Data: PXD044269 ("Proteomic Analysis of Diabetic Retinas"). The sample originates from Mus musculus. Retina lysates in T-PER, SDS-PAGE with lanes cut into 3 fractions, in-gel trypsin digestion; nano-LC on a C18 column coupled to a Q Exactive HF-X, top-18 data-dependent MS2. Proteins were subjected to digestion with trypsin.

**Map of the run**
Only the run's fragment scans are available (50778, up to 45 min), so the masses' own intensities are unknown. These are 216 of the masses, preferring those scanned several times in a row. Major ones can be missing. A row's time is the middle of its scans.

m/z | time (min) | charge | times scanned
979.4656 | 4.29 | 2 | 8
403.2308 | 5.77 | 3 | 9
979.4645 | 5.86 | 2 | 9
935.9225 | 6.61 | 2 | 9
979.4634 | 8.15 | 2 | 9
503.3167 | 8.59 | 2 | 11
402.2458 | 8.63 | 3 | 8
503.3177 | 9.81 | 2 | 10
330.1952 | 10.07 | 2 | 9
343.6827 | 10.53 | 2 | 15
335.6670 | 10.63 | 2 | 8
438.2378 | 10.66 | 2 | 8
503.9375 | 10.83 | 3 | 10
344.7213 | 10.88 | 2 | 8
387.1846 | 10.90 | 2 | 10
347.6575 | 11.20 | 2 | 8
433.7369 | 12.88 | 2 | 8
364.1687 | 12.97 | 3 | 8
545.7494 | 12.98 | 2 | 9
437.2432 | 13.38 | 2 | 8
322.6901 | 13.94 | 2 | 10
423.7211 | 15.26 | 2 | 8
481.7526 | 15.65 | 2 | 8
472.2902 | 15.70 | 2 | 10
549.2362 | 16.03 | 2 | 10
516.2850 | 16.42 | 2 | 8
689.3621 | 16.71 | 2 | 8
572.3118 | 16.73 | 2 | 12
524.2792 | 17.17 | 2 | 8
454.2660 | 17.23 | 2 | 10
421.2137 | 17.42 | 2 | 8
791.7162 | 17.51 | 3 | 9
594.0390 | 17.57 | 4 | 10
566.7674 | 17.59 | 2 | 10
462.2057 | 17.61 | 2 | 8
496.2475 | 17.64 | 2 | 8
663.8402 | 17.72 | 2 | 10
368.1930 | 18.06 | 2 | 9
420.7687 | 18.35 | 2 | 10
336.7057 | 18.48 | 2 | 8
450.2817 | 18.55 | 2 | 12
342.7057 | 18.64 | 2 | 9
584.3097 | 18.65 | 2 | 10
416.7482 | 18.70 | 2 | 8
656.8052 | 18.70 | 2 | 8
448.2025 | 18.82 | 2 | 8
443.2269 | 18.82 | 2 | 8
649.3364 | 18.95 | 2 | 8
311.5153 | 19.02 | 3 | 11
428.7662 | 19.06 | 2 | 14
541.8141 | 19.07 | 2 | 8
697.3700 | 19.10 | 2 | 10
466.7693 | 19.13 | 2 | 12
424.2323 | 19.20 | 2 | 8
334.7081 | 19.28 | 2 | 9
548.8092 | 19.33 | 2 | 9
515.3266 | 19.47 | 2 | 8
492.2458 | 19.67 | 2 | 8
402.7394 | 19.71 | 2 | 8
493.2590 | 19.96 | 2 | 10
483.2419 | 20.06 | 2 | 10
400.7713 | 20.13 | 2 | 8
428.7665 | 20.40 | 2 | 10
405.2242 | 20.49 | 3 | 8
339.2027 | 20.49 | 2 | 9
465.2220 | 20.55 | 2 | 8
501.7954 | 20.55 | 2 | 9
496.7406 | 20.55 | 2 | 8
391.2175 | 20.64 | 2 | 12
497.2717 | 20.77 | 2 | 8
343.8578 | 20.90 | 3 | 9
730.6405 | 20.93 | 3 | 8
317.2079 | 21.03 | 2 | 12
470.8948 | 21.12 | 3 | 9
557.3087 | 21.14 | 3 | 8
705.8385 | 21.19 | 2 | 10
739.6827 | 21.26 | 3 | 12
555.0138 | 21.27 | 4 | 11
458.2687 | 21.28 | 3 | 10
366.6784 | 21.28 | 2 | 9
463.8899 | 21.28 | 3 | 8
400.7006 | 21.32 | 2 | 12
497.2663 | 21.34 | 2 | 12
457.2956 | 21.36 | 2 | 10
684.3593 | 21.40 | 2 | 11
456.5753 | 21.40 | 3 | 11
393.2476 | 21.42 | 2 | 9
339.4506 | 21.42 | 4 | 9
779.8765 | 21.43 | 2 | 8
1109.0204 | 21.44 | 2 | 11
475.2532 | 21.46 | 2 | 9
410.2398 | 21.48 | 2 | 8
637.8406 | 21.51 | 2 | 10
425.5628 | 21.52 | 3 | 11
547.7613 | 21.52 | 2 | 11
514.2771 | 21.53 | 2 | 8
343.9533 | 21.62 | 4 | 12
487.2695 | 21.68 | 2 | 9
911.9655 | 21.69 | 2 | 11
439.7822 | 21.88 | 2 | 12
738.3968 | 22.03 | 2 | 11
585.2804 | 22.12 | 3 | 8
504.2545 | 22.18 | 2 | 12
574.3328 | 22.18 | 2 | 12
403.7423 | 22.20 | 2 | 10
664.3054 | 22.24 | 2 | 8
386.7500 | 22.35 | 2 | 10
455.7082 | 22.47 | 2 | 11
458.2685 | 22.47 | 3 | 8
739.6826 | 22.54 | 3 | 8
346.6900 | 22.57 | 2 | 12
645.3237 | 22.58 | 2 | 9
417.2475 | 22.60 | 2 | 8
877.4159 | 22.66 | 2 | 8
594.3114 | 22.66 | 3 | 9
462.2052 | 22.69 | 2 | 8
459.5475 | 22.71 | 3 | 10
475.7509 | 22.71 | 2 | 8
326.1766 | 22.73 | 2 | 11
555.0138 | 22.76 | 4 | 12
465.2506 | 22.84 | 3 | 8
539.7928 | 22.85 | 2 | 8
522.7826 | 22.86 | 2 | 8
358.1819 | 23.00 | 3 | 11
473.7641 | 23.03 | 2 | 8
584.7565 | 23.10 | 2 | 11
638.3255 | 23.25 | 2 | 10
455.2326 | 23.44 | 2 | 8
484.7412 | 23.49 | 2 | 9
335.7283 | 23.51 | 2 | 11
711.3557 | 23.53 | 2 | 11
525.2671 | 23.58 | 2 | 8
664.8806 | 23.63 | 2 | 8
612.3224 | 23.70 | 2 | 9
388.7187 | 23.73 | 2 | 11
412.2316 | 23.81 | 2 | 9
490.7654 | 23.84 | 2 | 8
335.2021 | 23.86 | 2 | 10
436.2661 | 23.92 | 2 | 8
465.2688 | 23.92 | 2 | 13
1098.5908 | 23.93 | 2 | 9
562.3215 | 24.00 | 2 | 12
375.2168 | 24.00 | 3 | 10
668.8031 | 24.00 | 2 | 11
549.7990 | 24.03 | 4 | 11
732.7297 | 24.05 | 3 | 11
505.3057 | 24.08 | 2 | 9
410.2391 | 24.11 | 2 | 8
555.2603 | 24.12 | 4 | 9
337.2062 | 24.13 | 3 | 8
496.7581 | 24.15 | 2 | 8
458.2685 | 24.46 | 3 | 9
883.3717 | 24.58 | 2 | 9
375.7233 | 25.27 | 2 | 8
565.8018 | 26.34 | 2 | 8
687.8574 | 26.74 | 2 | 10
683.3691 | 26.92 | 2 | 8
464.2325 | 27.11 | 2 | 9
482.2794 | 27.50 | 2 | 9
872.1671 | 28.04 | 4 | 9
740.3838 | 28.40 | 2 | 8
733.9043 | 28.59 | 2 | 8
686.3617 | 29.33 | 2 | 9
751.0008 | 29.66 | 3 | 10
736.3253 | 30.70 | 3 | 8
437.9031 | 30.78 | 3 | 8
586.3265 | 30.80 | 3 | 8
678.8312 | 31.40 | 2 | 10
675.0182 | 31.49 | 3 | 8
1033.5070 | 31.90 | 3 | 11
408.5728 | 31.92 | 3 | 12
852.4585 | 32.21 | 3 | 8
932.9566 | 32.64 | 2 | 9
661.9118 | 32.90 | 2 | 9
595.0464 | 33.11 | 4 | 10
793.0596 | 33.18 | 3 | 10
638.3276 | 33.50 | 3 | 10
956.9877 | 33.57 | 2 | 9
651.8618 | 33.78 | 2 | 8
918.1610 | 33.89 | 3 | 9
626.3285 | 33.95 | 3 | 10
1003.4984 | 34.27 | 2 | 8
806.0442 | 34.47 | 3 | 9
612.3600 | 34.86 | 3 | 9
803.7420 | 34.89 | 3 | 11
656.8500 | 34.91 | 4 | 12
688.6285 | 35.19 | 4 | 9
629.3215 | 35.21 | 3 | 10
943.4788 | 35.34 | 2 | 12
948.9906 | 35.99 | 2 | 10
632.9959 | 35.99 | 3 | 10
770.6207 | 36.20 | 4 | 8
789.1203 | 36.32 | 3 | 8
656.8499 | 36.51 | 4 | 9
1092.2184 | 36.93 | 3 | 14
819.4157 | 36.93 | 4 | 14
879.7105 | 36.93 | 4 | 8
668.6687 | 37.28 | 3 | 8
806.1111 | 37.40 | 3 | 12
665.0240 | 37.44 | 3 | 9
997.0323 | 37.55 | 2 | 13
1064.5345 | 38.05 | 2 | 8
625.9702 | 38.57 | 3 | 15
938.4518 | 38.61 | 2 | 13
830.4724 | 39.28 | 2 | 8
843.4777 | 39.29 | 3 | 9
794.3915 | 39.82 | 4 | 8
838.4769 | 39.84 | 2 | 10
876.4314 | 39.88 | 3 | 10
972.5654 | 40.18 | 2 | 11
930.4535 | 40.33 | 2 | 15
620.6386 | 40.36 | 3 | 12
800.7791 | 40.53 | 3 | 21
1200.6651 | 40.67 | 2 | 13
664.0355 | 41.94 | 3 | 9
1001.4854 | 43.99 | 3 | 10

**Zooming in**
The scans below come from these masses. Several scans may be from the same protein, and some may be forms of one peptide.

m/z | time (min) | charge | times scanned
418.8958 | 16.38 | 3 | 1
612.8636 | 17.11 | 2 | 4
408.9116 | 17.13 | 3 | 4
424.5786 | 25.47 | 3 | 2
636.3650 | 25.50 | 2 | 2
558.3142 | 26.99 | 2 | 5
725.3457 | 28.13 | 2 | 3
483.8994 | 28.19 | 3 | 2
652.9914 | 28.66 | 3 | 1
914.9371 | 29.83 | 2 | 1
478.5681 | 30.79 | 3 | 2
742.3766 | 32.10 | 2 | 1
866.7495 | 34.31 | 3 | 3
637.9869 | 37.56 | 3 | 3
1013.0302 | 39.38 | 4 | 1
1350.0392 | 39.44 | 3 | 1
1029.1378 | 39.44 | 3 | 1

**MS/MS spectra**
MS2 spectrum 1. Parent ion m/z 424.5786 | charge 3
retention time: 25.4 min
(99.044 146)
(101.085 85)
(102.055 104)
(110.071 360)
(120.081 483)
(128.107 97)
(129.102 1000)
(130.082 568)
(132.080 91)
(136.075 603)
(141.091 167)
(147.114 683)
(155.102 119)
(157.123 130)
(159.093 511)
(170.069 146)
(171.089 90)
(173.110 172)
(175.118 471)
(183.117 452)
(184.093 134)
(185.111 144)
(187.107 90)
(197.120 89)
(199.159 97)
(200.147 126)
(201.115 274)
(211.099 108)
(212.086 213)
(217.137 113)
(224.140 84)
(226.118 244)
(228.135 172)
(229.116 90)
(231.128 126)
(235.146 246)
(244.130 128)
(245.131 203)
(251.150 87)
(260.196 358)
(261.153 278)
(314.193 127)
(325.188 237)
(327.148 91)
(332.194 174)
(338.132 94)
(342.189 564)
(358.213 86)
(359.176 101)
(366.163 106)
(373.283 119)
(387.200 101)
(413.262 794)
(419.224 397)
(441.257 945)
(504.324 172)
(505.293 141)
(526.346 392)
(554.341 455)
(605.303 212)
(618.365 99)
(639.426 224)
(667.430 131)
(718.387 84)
Peak assignments: 129.102 y(1)-H2O, 147.114 y(1), 159.093 imm. W, 244.130 y(2)-NH3, 261.153 y(2), 314.193 a(3), 332.194 y(3), 342.189 b(3), 387.200 int LWS, 413.262 a(4), 419.224 y(4), 441.257 b(4), 526.346 a(5), 554.341 b(5), 605.303 y(5), 639.426 a(6), 667.430 b(6), 718.387 y(6)
Peptide call: RGQVLLWSANK, almost certain, 99%
From: Rod cGMP-specific 3',5'-cyclic phosphodiesterase subunit beta (Pde6b, P23440)

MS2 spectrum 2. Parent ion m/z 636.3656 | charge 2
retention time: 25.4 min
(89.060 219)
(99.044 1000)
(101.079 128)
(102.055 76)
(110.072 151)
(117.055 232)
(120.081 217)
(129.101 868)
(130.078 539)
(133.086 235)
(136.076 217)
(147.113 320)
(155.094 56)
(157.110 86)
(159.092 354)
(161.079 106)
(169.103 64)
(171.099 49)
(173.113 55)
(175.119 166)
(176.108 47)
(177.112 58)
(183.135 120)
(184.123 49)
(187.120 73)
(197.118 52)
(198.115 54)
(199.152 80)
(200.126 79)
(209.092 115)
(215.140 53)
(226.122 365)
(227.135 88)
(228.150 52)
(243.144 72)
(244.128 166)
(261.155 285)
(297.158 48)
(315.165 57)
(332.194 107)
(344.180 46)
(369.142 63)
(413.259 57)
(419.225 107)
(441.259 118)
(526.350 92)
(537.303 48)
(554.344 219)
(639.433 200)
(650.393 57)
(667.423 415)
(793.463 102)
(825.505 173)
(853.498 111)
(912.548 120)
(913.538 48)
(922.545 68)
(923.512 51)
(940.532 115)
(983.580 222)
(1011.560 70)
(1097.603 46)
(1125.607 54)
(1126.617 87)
The same neutral mass as scan 1, in a different charge state and at about the same time. Shared peaks include that scan's b(4), b(5), b(6), y(1), y(2), y(3) and y(4).
Peak assignments: 129.101 y(1)-H2O, 147.113 y(1), 159.092 imm. W, 243.144 y(2)-H2O, 244.128 y(2)-NH3, 261.155 y(2), 315.165 y(3)-NH3, 332.194 y(3), 413.259 a(4), 419.225 y(4), 441.259 b(4), 554.344 b(5), 639.433 a(6), 650.393 b(6)-NH3, 667.423 b(6), 825.505 a(7), 853.498 b(7), 912.548 y(8)-H2O, 923.512 b(8)-NH3, 940.532 b(8), 983.580 a(9), 1011.560 b(9), 1097.603 y(10)-H2O, 1125.607 b(10)
Peptide call: RGQVLLWSANK, almost certain, 99%
From: Rod cGMP-specific 3',5'-cyclic phosphodiesterase subunit beta (Pde6b, P23440)

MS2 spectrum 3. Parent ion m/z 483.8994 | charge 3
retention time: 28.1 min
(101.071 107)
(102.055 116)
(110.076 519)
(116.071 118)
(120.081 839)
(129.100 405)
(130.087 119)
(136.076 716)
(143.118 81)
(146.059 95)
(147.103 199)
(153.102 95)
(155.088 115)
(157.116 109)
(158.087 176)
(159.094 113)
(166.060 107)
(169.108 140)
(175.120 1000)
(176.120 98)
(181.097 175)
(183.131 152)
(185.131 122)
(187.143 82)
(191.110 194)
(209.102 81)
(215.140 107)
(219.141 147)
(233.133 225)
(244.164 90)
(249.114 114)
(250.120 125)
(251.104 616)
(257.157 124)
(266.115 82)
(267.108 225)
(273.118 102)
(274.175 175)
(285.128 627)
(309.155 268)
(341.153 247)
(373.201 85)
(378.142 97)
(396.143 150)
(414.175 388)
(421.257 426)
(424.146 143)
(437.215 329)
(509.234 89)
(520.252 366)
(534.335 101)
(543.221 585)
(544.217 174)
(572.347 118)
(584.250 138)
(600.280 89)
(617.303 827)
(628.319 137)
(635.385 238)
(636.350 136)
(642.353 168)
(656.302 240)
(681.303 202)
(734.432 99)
Peak assignments: 102.055 imm. E, 120.081 imm. F, 175.120 y(1), 273.118 y(2)-NH3, 309.155 y(5)-CH4SO++, 341.153 y(5)++, 414.175 b(3), 437.215 y(3), 509.234 int HEEI, 520.252 y(4)-CH4SO, 543.221 b(4), 584.250 y(4), 617.303 y(5)-CH4SO, 656.302 b(5), 681.303 y(5)
Peptide call: FHEEILPM[Oxidation]FDR, almost certain, 99%
From: Rod cGMP-specific 3',5'-cyclic phosphodiesterase subunit beta (Pde6b, P23440)

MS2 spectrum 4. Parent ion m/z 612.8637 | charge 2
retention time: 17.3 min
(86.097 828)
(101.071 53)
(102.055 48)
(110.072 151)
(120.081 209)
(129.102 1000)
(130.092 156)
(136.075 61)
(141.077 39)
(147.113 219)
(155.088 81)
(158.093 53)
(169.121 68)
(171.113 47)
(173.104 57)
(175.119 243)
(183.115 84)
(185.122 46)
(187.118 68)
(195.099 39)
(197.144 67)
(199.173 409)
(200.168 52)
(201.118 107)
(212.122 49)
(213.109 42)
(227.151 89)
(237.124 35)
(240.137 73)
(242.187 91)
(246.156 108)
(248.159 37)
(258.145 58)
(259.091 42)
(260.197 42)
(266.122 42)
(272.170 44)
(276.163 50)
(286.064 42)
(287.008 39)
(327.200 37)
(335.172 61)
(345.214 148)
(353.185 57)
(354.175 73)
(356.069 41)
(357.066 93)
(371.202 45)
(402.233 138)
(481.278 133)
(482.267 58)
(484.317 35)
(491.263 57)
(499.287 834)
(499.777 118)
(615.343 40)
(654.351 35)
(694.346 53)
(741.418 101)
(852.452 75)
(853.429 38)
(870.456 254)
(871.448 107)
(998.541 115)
Peak assignments: 86.097 imm. L/I, 102.055 imm. E, 129.102 y(1)-H2O, 147.113 y(1), 242.187 int LK, 248.159 y(2), 258.145 int KE, 259.091 int EE, 327.200 y(3)-H2O, 345.214 y(3), 402.233 y(4), 481.278 y(5)-H2O, 482.267 y(5)-NH3, 484.317 b(4), 491.263 y(9)-NH3++, 499.287 y(5), 499.777 y(9)++, 741.418 y(7), 852.452 y(8)-H2O, 853.429 y(8)-NH3, 870.456 y(8), 998.541 y(9)
Peptide call: ILKEELPGPTK, almost certain, 99%
From: Rod cGMP-specific 3',5'-cyclic phosphodiesterase subunit beta (Pde6b, P23440)

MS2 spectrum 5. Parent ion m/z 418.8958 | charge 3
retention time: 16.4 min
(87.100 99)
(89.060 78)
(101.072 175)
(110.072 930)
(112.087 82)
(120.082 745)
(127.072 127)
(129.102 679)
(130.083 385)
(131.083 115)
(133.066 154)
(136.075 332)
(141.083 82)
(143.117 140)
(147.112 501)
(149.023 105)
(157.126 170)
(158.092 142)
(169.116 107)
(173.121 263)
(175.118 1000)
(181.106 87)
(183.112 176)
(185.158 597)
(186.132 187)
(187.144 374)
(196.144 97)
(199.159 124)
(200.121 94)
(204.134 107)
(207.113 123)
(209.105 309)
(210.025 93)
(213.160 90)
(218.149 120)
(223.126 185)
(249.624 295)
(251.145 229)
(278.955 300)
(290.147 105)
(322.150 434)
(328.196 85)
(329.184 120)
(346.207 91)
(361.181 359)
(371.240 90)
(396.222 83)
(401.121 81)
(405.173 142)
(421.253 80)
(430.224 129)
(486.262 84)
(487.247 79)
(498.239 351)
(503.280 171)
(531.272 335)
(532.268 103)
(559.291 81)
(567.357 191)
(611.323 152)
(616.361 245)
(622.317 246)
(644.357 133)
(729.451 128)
Peak assignments: 110.072 imm. H, 112.087 imm. R-NH3, 158.092 y(1)-NH3, 175.118 y(1), 249.624 y(4)++, 290.147 y(2), 361.181 y(3), 430.224 b(3), 498.239 y(4), 531.272 b(4), 532.268 b(9)-NH3++, 611.323 y(5), 616.361 a(5), 644.357 b(5)
Peptide call: RLC[Carbamidomethyl]TILHADR, almost certain, 99%
From: Rod cGMP-specific 3',5'-cyclic phosphodiesterase subunit beta (Pde6b, P23440)

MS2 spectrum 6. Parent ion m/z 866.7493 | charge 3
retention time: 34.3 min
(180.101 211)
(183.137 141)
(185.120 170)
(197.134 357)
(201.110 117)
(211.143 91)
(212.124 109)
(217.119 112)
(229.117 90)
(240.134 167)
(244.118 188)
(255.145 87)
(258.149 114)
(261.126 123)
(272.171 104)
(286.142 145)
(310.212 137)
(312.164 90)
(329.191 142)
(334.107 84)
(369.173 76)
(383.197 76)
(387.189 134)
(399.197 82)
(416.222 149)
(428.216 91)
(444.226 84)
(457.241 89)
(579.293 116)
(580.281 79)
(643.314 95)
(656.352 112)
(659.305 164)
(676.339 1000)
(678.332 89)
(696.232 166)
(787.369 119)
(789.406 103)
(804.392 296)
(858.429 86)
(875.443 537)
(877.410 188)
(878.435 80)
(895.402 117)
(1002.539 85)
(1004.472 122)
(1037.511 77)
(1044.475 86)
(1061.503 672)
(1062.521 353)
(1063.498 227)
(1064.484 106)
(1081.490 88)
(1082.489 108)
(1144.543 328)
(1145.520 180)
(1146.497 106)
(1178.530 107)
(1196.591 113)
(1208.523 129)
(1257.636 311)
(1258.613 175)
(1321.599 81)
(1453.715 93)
Peak assignments: 240.134 b(2)-H2O, 255.145 y(2)-NH3, 258.149 b(2), 261.126 int LM[Oxidation], 272.171 y(2), 310.212 int PVL, 312.164 y(3)-NH3, 329.191 y(3), 334.107 int M[Oxidation]GE, 369.173 b(3)-H2O, 387.189 b(3), 399.197 y(4)-NH3, 416.222 y(4), 457.241 int PVLM[Oxidation], 579.293 y(5), 659.305 y(6)-NH3, 676.339 y(6), 787.369 y(7)-NH3, 804.392 y(7), 875.443 y(8), 877.410 b(7)-H2O, 895.402 b(7), 1004.472 y(9), 1044.475 y(10)-NH3, 1061.503 y(10), 1063.498 b(8)-H2O, 1064.484 b(8)-NH3, 1081.490 b(8), 1082.489 b(8) iso1, 1178.530 b(9), 1208.523 y(11), 1321.599 y(12)
Peptide call: EKEFFDVWPVLM[Oxidation]GEAQPYSGPR, almost certain, 99%
From: Rod cGMP-specific 3',5'-cyclic phosphodiesterase subunit beta (Pde6b, P23440)

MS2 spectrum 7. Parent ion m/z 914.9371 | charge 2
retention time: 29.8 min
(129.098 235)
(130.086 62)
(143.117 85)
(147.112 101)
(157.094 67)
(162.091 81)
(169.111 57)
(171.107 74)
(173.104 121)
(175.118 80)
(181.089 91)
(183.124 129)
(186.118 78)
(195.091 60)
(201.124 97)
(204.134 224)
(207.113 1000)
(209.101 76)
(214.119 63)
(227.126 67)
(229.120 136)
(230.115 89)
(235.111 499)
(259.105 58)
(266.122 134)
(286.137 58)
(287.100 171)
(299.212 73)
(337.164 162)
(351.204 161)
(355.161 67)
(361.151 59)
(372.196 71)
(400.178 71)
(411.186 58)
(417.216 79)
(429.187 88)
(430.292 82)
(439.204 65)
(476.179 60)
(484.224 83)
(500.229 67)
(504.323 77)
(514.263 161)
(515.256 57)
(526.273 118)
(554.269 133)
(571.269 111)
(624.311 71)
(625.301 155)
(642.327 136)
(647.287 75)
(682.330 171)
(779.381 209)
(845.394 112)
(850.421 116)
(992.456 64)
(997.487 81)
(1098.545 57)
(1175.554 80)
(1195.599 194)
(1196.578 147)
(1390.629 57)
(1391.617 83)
Peak assignments: 130.086 y(1)-NH3, 147.112 y(1), 201.124 int LD-CO, 204.134 y(2), 207.113 a(2), 209.101 int AH, 229.120 int LD, 235.111 b(2), 287.100 int DGN, 337.164 int AHQ, 351.204 y(3), 417.216 int PTFA, 429.187 int HQY, 500.229 int AHQY, 514.263 y(4), 554.269 int PTFAH, 625.301 y(5)-NH3, 642.327 y(5), 682.330 int PTFAHQ, 779.381 y(6), 850.421 y(7), 997.487 y(8), 1098.545 y(9), 1195.599 y(10)
Peptide call: SFLDGNPTFAHQYFGK, almost certain, 99%
From: Rod cGMP-specific 3',5'-cyclic phosphodiesterase subunit beta (Pde6b, P23440)

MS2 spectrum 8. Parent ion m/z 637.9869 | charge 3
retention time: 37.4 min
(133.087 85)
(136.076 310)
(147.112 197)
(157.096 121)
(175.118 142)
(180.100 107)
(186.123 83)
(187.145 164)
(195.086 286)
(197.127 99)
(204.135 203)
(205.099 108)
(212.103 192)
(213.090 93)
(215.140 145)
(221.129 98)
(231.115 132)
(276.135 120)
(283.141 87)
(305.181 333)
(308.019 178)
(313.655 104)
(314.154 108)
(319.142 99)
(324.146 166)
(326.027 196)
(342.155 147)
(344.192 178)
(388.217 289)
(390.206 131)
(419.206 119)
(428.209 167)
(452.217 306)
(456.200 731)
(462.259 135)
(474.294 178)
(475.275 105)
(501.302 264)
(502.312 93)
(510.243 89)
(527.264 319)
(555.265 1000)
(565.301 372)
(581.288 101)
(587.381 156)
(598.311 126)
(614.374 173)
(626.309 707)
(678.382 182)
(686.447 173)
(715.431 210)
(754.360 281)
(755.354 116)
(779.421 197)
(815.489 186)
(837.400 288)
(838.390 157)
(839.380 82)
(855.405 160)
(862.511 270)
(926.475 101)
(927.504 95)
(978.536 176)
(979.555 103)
Peak assignments: 147.112 y(1), 186.123 y(2)-H2O, 187.145 int TL-CO, 195.086 b(2), 197.127 int TL-H2O, 204.135 y(2), 215.140 int TL, 305.181 y(3), 313.655 b(6)++, 319.142 int GFN, 324.146 b(3)-H2O, 342.155 b(3), 388.217 y(4)-CH4SO, 419.206 b(8)-H2O++, 428.209 b(8)++, 452.217 y(4), 456.200 b(4), 501.302 y(5)-CH4SO, 555.265 b(5), 565.301 y(5), 598.311 a(6), 626.309 b(6), 678.382 y(6), 715.431 y(7)-CH4SO, 754.360 b(7), 779.421 y(7), 837.400 b(8)-H2O, 838.390 b(8)-NH3, 855.405 b(8)
Peptide call: HGFNVAQTMFTLLM[Oxidation]TGK, almost certain, 99%
From: Rod cGMP-specific 3',5'-cyclic phosphodiesterase subunit beta (Pde6b, P23440)

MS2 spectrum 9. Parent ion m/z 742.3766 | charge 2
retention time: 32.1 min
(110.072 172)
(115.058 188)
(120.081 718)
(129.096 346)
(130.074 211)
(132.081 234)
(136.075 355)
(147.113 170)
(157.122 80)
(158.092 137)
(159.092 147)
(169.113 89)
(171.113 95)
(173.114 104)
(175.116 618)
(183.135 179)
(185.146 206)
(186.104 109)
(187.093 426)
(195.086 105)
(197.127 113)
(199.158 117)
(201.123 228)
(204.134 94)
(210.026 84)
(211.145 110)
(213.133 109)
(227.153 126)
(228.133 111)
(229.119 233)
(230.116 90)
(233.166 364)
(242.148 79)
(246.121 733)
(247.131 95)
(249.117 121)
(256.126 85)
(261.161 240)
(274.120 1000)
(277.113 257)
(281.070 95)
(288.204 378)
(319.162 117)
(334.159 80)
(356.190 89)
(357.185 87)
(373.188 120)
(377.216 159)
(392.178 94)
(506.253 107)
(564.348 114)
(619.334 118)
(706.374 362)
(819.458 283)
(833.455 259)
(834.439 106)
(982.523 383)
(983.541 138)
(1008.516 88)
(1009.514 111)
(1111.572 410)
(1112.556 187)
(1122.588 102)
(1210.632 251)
Peak assignments: 136.075 imm. Y, 158.092 y(1)-NH3, 159.092 imm. W, 175.116 y(1), 246.121 a(2), 274.120 b(2), 373.188 b(3), 377.216 y(3), 506.253 y(4), 619.334 y(5), 706.374 y(6), 819.458 y(7), 982.523 y(8), 1111.572 y(9), 1210.632 y(10)
Peptide call: SWVEYLSLETTR, almost certain, 99%
From: Rod cGMP-specific 3',5'-cyclic phosphodiesterase subunit beta (Pde6b, P23440)

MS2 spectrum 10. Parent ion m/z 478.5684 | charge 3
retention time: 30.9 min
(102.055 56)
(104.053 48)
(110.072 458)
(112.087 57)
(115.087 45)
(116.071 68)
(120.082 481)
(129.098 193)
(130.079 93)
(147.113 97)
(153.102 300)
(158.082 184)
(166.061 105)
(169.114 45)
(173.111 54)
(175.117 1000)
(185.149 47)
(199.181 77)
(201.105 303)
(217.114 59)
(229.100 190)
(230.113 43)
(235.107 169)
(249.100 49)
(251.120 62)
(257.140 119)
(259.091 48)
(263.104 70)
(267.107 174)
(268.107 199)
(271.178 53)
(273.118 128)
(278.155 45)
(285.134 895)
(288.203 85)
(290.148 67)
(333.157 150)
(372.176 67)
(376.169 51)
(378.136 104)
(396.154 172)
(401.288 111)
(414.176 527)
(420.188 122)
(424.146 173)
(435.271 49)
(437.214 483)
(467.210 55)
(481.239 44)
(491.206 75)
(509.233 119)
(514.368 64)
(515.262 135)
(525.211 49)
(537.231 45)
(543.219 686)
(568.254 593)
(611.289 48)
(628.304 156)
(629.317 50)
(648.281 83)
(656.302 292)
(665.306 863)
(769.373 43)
Against scan 3, the neutral mass is about 15.99 Da lighter. Recurring here: that scan's b(3), b(4), b(5), y(1) and y(3). Moved by the same mass, divided by the ion's charge: that scan's y(4) to 568.254, y(5) to 665.306, y(5)++ to 333.157.
Peak assignments: 102.055 imm. E, 104.053 imm. M, 110.072 imm. H, 112.087 imm. R-NH3, 120.082 imm. F, 175.117 y(1), 201.105 int PM-CO, 229.100 int PM, 235.107 int FD-CO, 249.100 int HE-H2O, 257.140 a(2), 259.091 int EE, 263.104 int FD, 267.107 int HE, 273.118 y(2)-NH3, 285.134 b(2), 290.148 y(2), 333.157 y(5)++, 372.176 int EEI, 376.169 int PMF, 414.176 b(3), 420.188 y(3)-NH3, 437.214 y(3), 509.233 int HEEI, 525.211 b(4)-H2O, 543.219 b(4), 568.254 y(4), 628.304 a(5), 648.281 y(5)-NH3, 656.302 b(5), 665.306 y(5)
Peptide call: FHEEILPMFDR, almost certain, 99%
From: Rod cGMP-specific 3',5'-cyclic phosphodiesterase subunit beta (Pde6b, P23440)

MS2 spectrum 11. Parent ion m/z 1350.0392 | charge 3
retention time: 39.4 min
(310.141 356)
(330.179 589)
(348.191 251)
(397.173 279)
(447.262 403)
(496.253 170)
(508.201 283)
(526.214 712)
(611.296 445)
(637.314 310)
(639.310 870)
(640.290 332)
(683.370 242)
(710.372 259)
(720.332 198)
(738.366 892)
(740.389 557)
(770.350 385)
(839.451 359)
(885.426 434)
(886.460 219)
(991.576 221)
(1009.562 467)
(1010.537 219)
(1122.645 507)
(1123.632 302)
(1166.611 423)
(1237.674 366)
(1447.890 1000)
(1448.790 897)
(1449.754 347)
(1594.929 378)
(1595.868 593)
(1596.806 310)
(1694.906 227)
Peak assignments: 330.179 b(3)-H2O, 348.191 b(3), 683.370 y(6), 740.389 y(7), 770.350 b(7)-NH3, 839.451 y(8), 1009.562 y(10), 1122.645 y(11), 1166.611 y(22)++, 1237.674 y(12)
Peptide call: LFSVQPDSLLEDC[Carbamidomethyl]LVPPDSEIVFPLDIGIVGHVAQTK, about even, 60%
From: Rod cGMP-specific 3',5'-cyclic phosphodiesterase subunit beta (Pde6b, P23440), if the peptide is right

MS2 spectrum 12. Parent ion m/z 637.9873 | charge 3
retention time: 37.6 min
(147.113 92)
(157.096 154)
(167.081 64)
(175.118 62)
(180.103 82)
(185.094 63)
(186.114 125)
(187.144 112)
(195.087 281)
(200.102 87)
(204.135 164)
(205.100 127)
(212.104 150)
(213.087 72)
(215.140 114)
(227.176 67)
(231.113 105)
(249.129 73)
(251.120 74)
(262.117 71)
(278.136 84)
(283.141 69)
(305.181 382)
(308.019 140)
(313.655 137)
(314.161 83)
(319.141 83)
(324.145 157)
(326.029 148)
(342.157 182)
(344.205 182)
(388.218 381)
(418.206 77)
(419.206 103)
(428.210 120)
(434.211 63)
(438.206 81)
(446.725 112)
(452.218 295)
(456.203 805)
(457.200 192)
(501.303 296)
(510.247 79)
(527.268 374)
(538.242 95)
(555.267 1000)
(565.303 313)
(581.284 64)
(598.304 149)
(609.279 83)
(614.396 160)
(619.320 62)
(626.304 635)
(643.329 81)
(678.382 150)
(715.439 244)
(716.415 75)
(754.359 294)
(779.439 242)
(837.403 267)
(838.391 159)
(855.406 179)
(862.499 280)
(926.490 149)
The same precursor as scan 8 and at about the same time. Shared peaks include scan 8's b(8)++, y(1), y(2), y(3), y(4), y(5), y(6) and y(7).
Peak assignments: 147.113 y(1), 187.144 int TL-CO, 195.087 b(2), 200.102 int AQ, 204.135 y(2), 215.140 int TL, 227.176 int LL, 262.117 int FN, 278.136 b(5)++, 305.181 y(3), 313.655 b(6)++, 314.161 a(3), 319.141 int GFN, 324.145 b(3)-H2O, 342.157 b(3), 388.218 y(4)-CH4SO, 418.206 int GFNV, 419.206 b(8)-H2O++, 428.210 b(8)++, 434.211 y(4)-H2O, 452.218 y(4), 456.203 b(4), 501.303 y(5)-CH4SO, 527.268 a(5), 538.242 b(5)-NH3, 555.267 b(5), 565.303 y(5), 609.279 b(6)-NH3, 626.304 b(6), 678.382 y(6), 715.439 y(7)-CH4SO, 754.359 b(7), 779.439 y(7), 837.403 b(8)-H2O, 838.391 b(8)-NH3, 855.406 b(8), 862.499 y(8)-CH4SO, 926.490 y(8)
Peptide call: HGFNVAQTMFTLLM[Oxidation]TGK, almost certain, 99%
From: Rod cGMP-specific 3',5'-cyclic phosphodiesterase subunit beta (Pde6b, P23440)

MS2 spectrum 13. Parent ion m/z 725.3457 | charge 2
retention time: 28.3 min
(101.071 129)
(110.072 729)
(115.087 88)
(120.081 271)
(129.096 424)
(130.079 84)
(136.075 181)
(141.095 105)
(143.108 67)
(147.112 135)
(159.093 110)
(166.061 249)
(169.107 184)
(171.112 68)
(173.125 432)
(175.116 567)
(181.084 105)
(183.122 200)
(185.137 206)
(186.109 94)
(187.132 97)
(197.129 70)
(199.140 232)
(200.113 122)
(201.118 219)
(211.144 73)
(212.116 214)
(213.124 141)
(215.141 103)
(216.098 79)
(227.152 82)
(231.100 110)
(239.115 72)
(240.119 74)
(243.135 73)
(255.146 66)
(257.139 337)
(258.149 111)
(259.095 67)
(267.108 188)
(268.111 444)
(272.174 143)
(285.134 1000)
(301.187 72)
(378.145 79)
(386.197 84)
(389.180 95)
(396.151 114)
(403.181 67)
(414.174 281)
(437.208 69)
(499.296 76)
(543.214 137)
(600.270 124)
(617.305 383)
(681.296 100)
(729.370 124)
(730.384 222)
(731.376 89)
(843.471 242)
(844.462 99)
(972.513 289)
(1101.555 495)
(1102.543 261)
Same neutral mass as scan 3, in a different charge state and at about the same time. The peaks in common include that scan's b(3), b(4), y(1), y(3) and y(5).
Peak assignments: 110.072 imm. H, 120.081 imm. F, 175.116 y(1), 257.139 a(2), 285.134 b(2), 389.180 y(6)-NH3++, 414.174 b(3), 437.208 y(3), 543.214 b(4), 681.296 y(5), 730.384 y(6)-CH4SO
Peptide call: FHEEILPM[Oxidation]FDR, almost certain, 99%
From: Rod cGMP-specific 3',5'-cyclic phosphodiesterase subunit beta (Pde6b, P23440)

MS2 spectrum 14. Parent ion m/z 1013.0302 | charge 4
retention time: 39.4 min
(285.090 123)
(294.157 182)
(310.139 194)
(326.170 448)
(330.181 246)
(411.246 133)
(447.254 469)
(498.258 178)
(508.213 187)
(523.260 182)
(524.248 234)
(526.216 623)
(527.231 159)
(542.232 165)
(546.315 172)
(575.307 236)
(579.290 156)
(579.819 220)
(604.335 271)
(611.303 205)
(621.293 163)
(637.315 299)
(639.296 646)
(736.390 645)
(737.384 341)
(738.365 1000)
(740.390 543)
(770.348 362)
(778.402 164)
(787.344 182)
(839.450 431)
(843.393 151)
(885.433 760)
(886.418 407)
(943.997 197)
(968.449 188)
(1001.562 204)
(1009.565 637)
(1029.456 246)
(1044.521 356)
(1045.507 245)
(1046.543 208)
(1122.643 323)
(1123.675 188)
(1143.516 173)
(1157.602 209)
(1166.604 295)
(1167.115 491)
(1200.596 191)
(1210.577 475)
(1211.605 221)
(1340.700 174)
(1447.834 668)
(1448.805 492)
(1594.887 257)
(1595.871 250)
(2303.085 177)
Peak assignments: 330.181 b(3)-H2O, 447.254 b(4), 546.315 y(5), 575.307 b(5), 740.390 y(7), 770.348 b(7)-NH3, 839.450 y(8), 1009.565 y(10), 1122.643 y(11), 1157.602 y(22)-H2O++, 1166.604 y(22)++, 1167.115 y(22)++ iso1, 1211.605 b(11)-H2O, 1447.834 y(14), 1594.887 y(15)
Peptide call: LFSVQPDSLLEDC[Carbamidomethyl]LVPPDSEIVFPLDIGIVGHVAQTK as its M+1 isotope, about even, 60%
From: Rod cGMP-specific 3',5'-cyclic phosphodiesterase subunit beta (Pde6b, P23440), if the peptide is right

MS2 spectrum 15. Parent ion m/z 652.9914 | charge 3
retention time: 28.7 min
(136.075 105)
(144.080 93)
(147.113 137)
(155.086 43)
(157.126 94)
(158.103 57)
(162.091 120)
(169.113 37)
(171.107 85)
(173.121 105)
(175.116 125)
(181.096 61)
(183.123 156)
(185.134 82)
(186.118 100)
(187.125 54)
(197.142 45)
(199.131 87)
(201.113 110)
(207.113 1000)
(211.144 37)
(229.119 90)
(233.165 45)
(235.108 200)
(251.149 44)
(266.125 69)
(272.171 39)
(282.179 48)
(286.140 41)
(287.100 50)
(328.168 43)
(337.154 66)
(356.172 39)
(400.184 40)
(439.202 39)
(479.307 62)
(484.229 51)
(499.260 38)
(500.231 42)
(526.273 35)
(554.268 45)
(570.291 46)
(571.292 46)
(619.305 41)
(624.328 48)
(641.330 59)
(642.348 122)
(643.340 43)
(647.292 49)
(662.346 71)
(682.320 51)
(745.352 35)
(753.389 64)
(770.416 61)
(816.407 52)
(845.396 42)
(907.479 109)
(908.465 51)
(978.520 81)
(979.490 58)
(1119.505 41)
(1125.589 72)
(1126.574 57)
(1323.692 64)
Against scan 7, the neutral mass is about 128.09 Da heavier. Shared peaks include that scan's b(2) and y(1). Shifted by that mass: that scan's y(3) to 479.307 (y(4) here), y(5) to 770.416 (y(6) here), y(6) to 907.479 (y(7) here), y(7) to 978.520 (y(8) here), y(8) to 1125.589 (y(9) here).
Peak assignments: 136.075 imm. Y, 147.113 y(1), 158.103 y(3)-NH3++, 207.113 a(2), 235.108 b(2), 286.140 int LDG, 287.100 int DGN, 356.172 int FAH, 400.184 int LDGN, 479.307 y(4), 484.229 int FAHQ, 554.268 int PTFAH, 662.346 y(11)++, 753.389 y(6)-NH3, 770.416 y(6), 907.479 y(7), 978.520 y(8), 1125.589 y(9), 1323.692 y(11)
Peptide call: SFLDGNPTFAHQYFGKK, almost certain, 99%
From: Rod cGMP-specific 3',5'-cyclic phosphodiesterase subunit beta (Pde6b, P23440)

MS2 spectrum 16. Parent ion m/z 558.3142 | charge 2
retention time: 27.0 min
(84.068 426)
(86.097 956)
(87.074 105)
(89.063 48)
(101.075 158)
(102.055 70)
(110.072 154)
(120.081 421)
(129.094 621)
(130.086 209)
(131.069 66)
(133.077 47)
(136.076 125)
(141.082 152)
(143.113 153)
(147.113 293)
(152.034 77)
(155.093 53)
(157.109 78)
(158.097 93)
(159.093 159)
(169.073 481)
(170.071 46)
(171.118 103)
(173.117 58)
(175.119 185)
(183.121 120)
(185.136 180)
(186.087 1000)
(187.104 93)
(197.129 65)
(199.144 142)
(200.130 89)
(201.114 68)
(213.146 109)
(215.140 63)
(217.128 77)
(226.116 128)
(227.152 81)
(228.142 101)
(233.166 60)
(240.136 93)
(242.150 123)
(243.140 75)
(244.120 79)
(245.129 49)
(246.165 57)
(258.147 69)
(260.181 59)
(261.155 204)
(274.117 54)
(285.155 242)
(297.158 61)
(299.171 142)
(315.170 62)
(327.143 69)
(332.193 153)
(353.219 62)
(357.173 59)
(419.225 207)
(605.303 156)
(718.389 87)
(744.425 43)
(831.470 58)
Against scan 1, this peptide measures about 156.10 Da lighter. Shared peaks include that scan's y(1), y(2), y(3), y(4), y(5) and y(6). Shifted by that mass: scan 1's b(3) to 186.087 (b(2) here), b(4) to 285.155 (b(3) here).
Peak assignments: 86.097 imm. L/I, 130.086 y(1)-NH3, 147.113 y(1), 159.093 imm. W, 186.087 b(2), 261.155 y(2), 285.155 b(3), 332.193 y(3), 419.225 y(4), 605.303 y(5), 718.389 y(6), 831.470 y(7)
Peptide call: GQVLLWSANK, almost certain, 99%
From: Rod cGMP-specific 3',5'-cyclic phosphodiesterase subunit beta (Pde6b, P23440)

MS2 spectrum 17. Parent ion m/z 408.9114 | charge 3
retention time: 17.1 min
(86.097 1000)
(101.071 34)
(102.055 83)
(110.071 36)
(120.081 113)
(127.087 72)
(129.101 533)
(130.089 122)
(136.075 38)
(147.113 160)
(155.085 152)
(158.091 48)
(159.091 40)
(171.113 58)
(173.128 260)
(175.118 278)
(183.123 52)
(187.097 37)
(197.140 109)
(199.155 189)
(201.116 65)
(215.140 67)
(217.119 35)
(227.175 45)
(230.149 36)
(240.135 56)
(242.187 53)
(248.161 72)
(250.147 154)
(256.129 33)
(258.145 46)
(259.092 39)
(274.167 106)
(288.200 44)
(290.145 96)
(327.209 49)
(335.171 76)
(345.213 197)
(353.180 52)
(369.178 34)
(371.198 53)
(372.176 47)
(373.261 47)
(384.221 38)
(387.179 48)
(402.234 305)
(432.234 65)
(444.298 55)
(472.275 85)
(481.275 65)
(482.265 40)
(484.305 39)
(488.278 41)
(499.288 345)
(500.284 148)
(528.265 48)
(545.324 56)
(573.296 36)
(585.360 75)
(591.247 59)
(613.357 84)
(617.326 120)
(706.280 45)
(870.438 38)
Same neutral mass as scan 4, at another charge and at about the same time. Recurring here: scan 4's y(1), y(2), y(3), y(4) and y(5).
Peak assignments: 86.097 imm. L/I, 102.055 imm. E, 129.101 y(1)-H2O, 130.089 y(1)-NH3, 147.113 y(1), 227.175 b(2), 230.149 y(2)-H2O, 240.135 int KE-H2O, 242.187 int LK, 248.161 y(2), 250.147 y(5)++, 256.129 int GPT, 258.145 int KE, 259.092 int EE, 345.213 y(3), 353.180 int PGPT, 372.176 int EEL, 384.221 y(4)-H2O, 402.234 y(4), 481.275 y(5)-H2O, 482.265 y(5)-NH3, 499.288 y(5), 585.360 a(5), 613.357 b(5)
Peptide call: ILKEELPGPTK, almost certain, 99%
From: Rod cGMP-specific 3',5'-cyclic phosphodiesterase subunit beta (Pde6b, P23440)

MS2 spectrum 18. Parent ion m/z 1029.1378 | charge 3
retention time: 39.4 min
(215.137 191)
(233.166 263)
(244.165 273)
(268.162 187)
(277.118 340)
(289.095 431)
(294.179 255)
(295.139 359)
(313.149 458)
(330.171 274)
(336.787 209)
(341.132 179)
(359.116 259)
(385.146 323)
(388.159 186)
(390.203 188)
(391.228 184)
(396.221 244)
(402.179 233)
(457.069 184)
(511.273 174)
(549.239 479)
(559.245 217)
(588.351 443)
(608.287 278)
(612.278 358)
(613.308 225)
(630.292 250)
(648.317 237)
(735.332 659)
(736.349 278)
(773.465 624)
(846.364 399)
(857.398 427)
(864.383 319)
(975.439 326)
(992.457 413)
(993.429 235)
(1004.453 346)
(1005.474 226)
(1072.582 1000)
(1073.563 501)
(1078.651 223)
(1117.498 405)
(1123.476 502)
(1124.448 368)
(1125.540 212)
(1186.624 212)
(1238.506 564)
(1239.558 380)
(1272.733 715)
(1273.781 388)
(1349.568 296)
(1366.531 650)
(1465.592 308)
Peak assignments: 215.137 a(2), 385.146 b(3)-H2O, 390.203 int LFE, 402.179 int LC[Carbamidomethyl]Q, 549.239 y(4), 612.278 b(5)-H2O, 630.292 b(5), 648.317 y(5), 735.332 y(6), 846.364 y(7)-H2O, 864.383 y(7), 975.439 y(8)-NH3, 992.457 y(8), 1117.498 b(10), 1123.476 y(9), 1238.506 y(10), 1349.568 y(11)-NH3
Peptide call: ELC[Carbamidomethyl]QVEESAALFELVQDMQESVNMER as its M+1 isotope, highly likely, 90%
From: Rod cGMP-specific 3',5'-cyclic phosphodiesterase subunit beta (Pde6b, P23440)

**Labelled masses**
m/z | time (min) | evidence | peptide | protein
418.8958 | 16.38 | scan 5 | RLC[Carbamidomethyl]TILHADR | Pde6b
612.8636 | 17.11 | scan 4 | ILKEELPGPTK | Pde6b
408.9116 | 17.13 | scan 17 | ILKEELPGPTK | Pde6b
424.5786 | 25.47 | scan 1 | RGQVLLWSANK | Pde6b
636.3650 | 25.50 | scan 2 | RGQVLLWSANK | Pde6b
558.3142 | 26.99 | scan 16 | GQVLLWSANK | Pde6b
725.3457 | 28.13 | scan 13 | FHEEILPM[Oxidation]FDR | Pde6b
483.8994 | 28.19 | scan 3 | FHEEILPM[Oxidation]FDR | Pde6b
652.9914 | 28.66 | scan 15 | SFLDGNPTFAHQYFGKK | Pde6b
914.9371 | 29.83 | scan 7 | SFLDGNPTFAHQYFGK | Pde6b
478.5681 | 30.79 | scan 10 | FHEEILPMFDR | Pde6b
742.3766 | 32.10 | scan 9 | SWVEYLSLETTR | Pde6b
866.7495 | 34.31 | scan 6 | EKEFFDVWPVLM[Oxidation]GEAQPYSGPR | Pde6b
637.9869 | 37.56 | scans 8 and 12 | HGFNVAQTMFTLLM[Oxidation]TGK | Pde6b
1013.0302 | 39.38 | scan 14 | LFSVQPDSLLEDC[Carbamidomethyl]LVPPDSEIVFPLDIGIVGHVAQTK as its M+1 isotope (uncertain) | Pde6b, if the peptide is right
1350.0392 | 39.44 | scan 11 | LFSVQPDSLLEDC[Carbamidomethyl]LVPPDSEIVFPLDIGIVGHVAQTK (uncertain) | Pde6b, if the peptide is right
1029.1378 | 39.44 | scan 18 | ELC[Carbamidomethyl]QVEESAALFELVQDMQESVNMER as its M+1 isotope | Pde6b

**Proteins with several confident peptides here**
- Scans 1, 2, 3, 4, 5, 6, 7, 8, 9, 10, 12, 13, 15, 16, 17 and 18: 11 peptides of Rod cGMP-specific 3',5'-cyclic phosphodiesterase subunit beta (Pde6b, P23440). These scans cover residues 10-26, 49-74, 82-91, 235-245, 283-304, 488-498, 561-577, 694-705 and 789-799 of its 856 residues. Scans 11 and 14 may belong here too.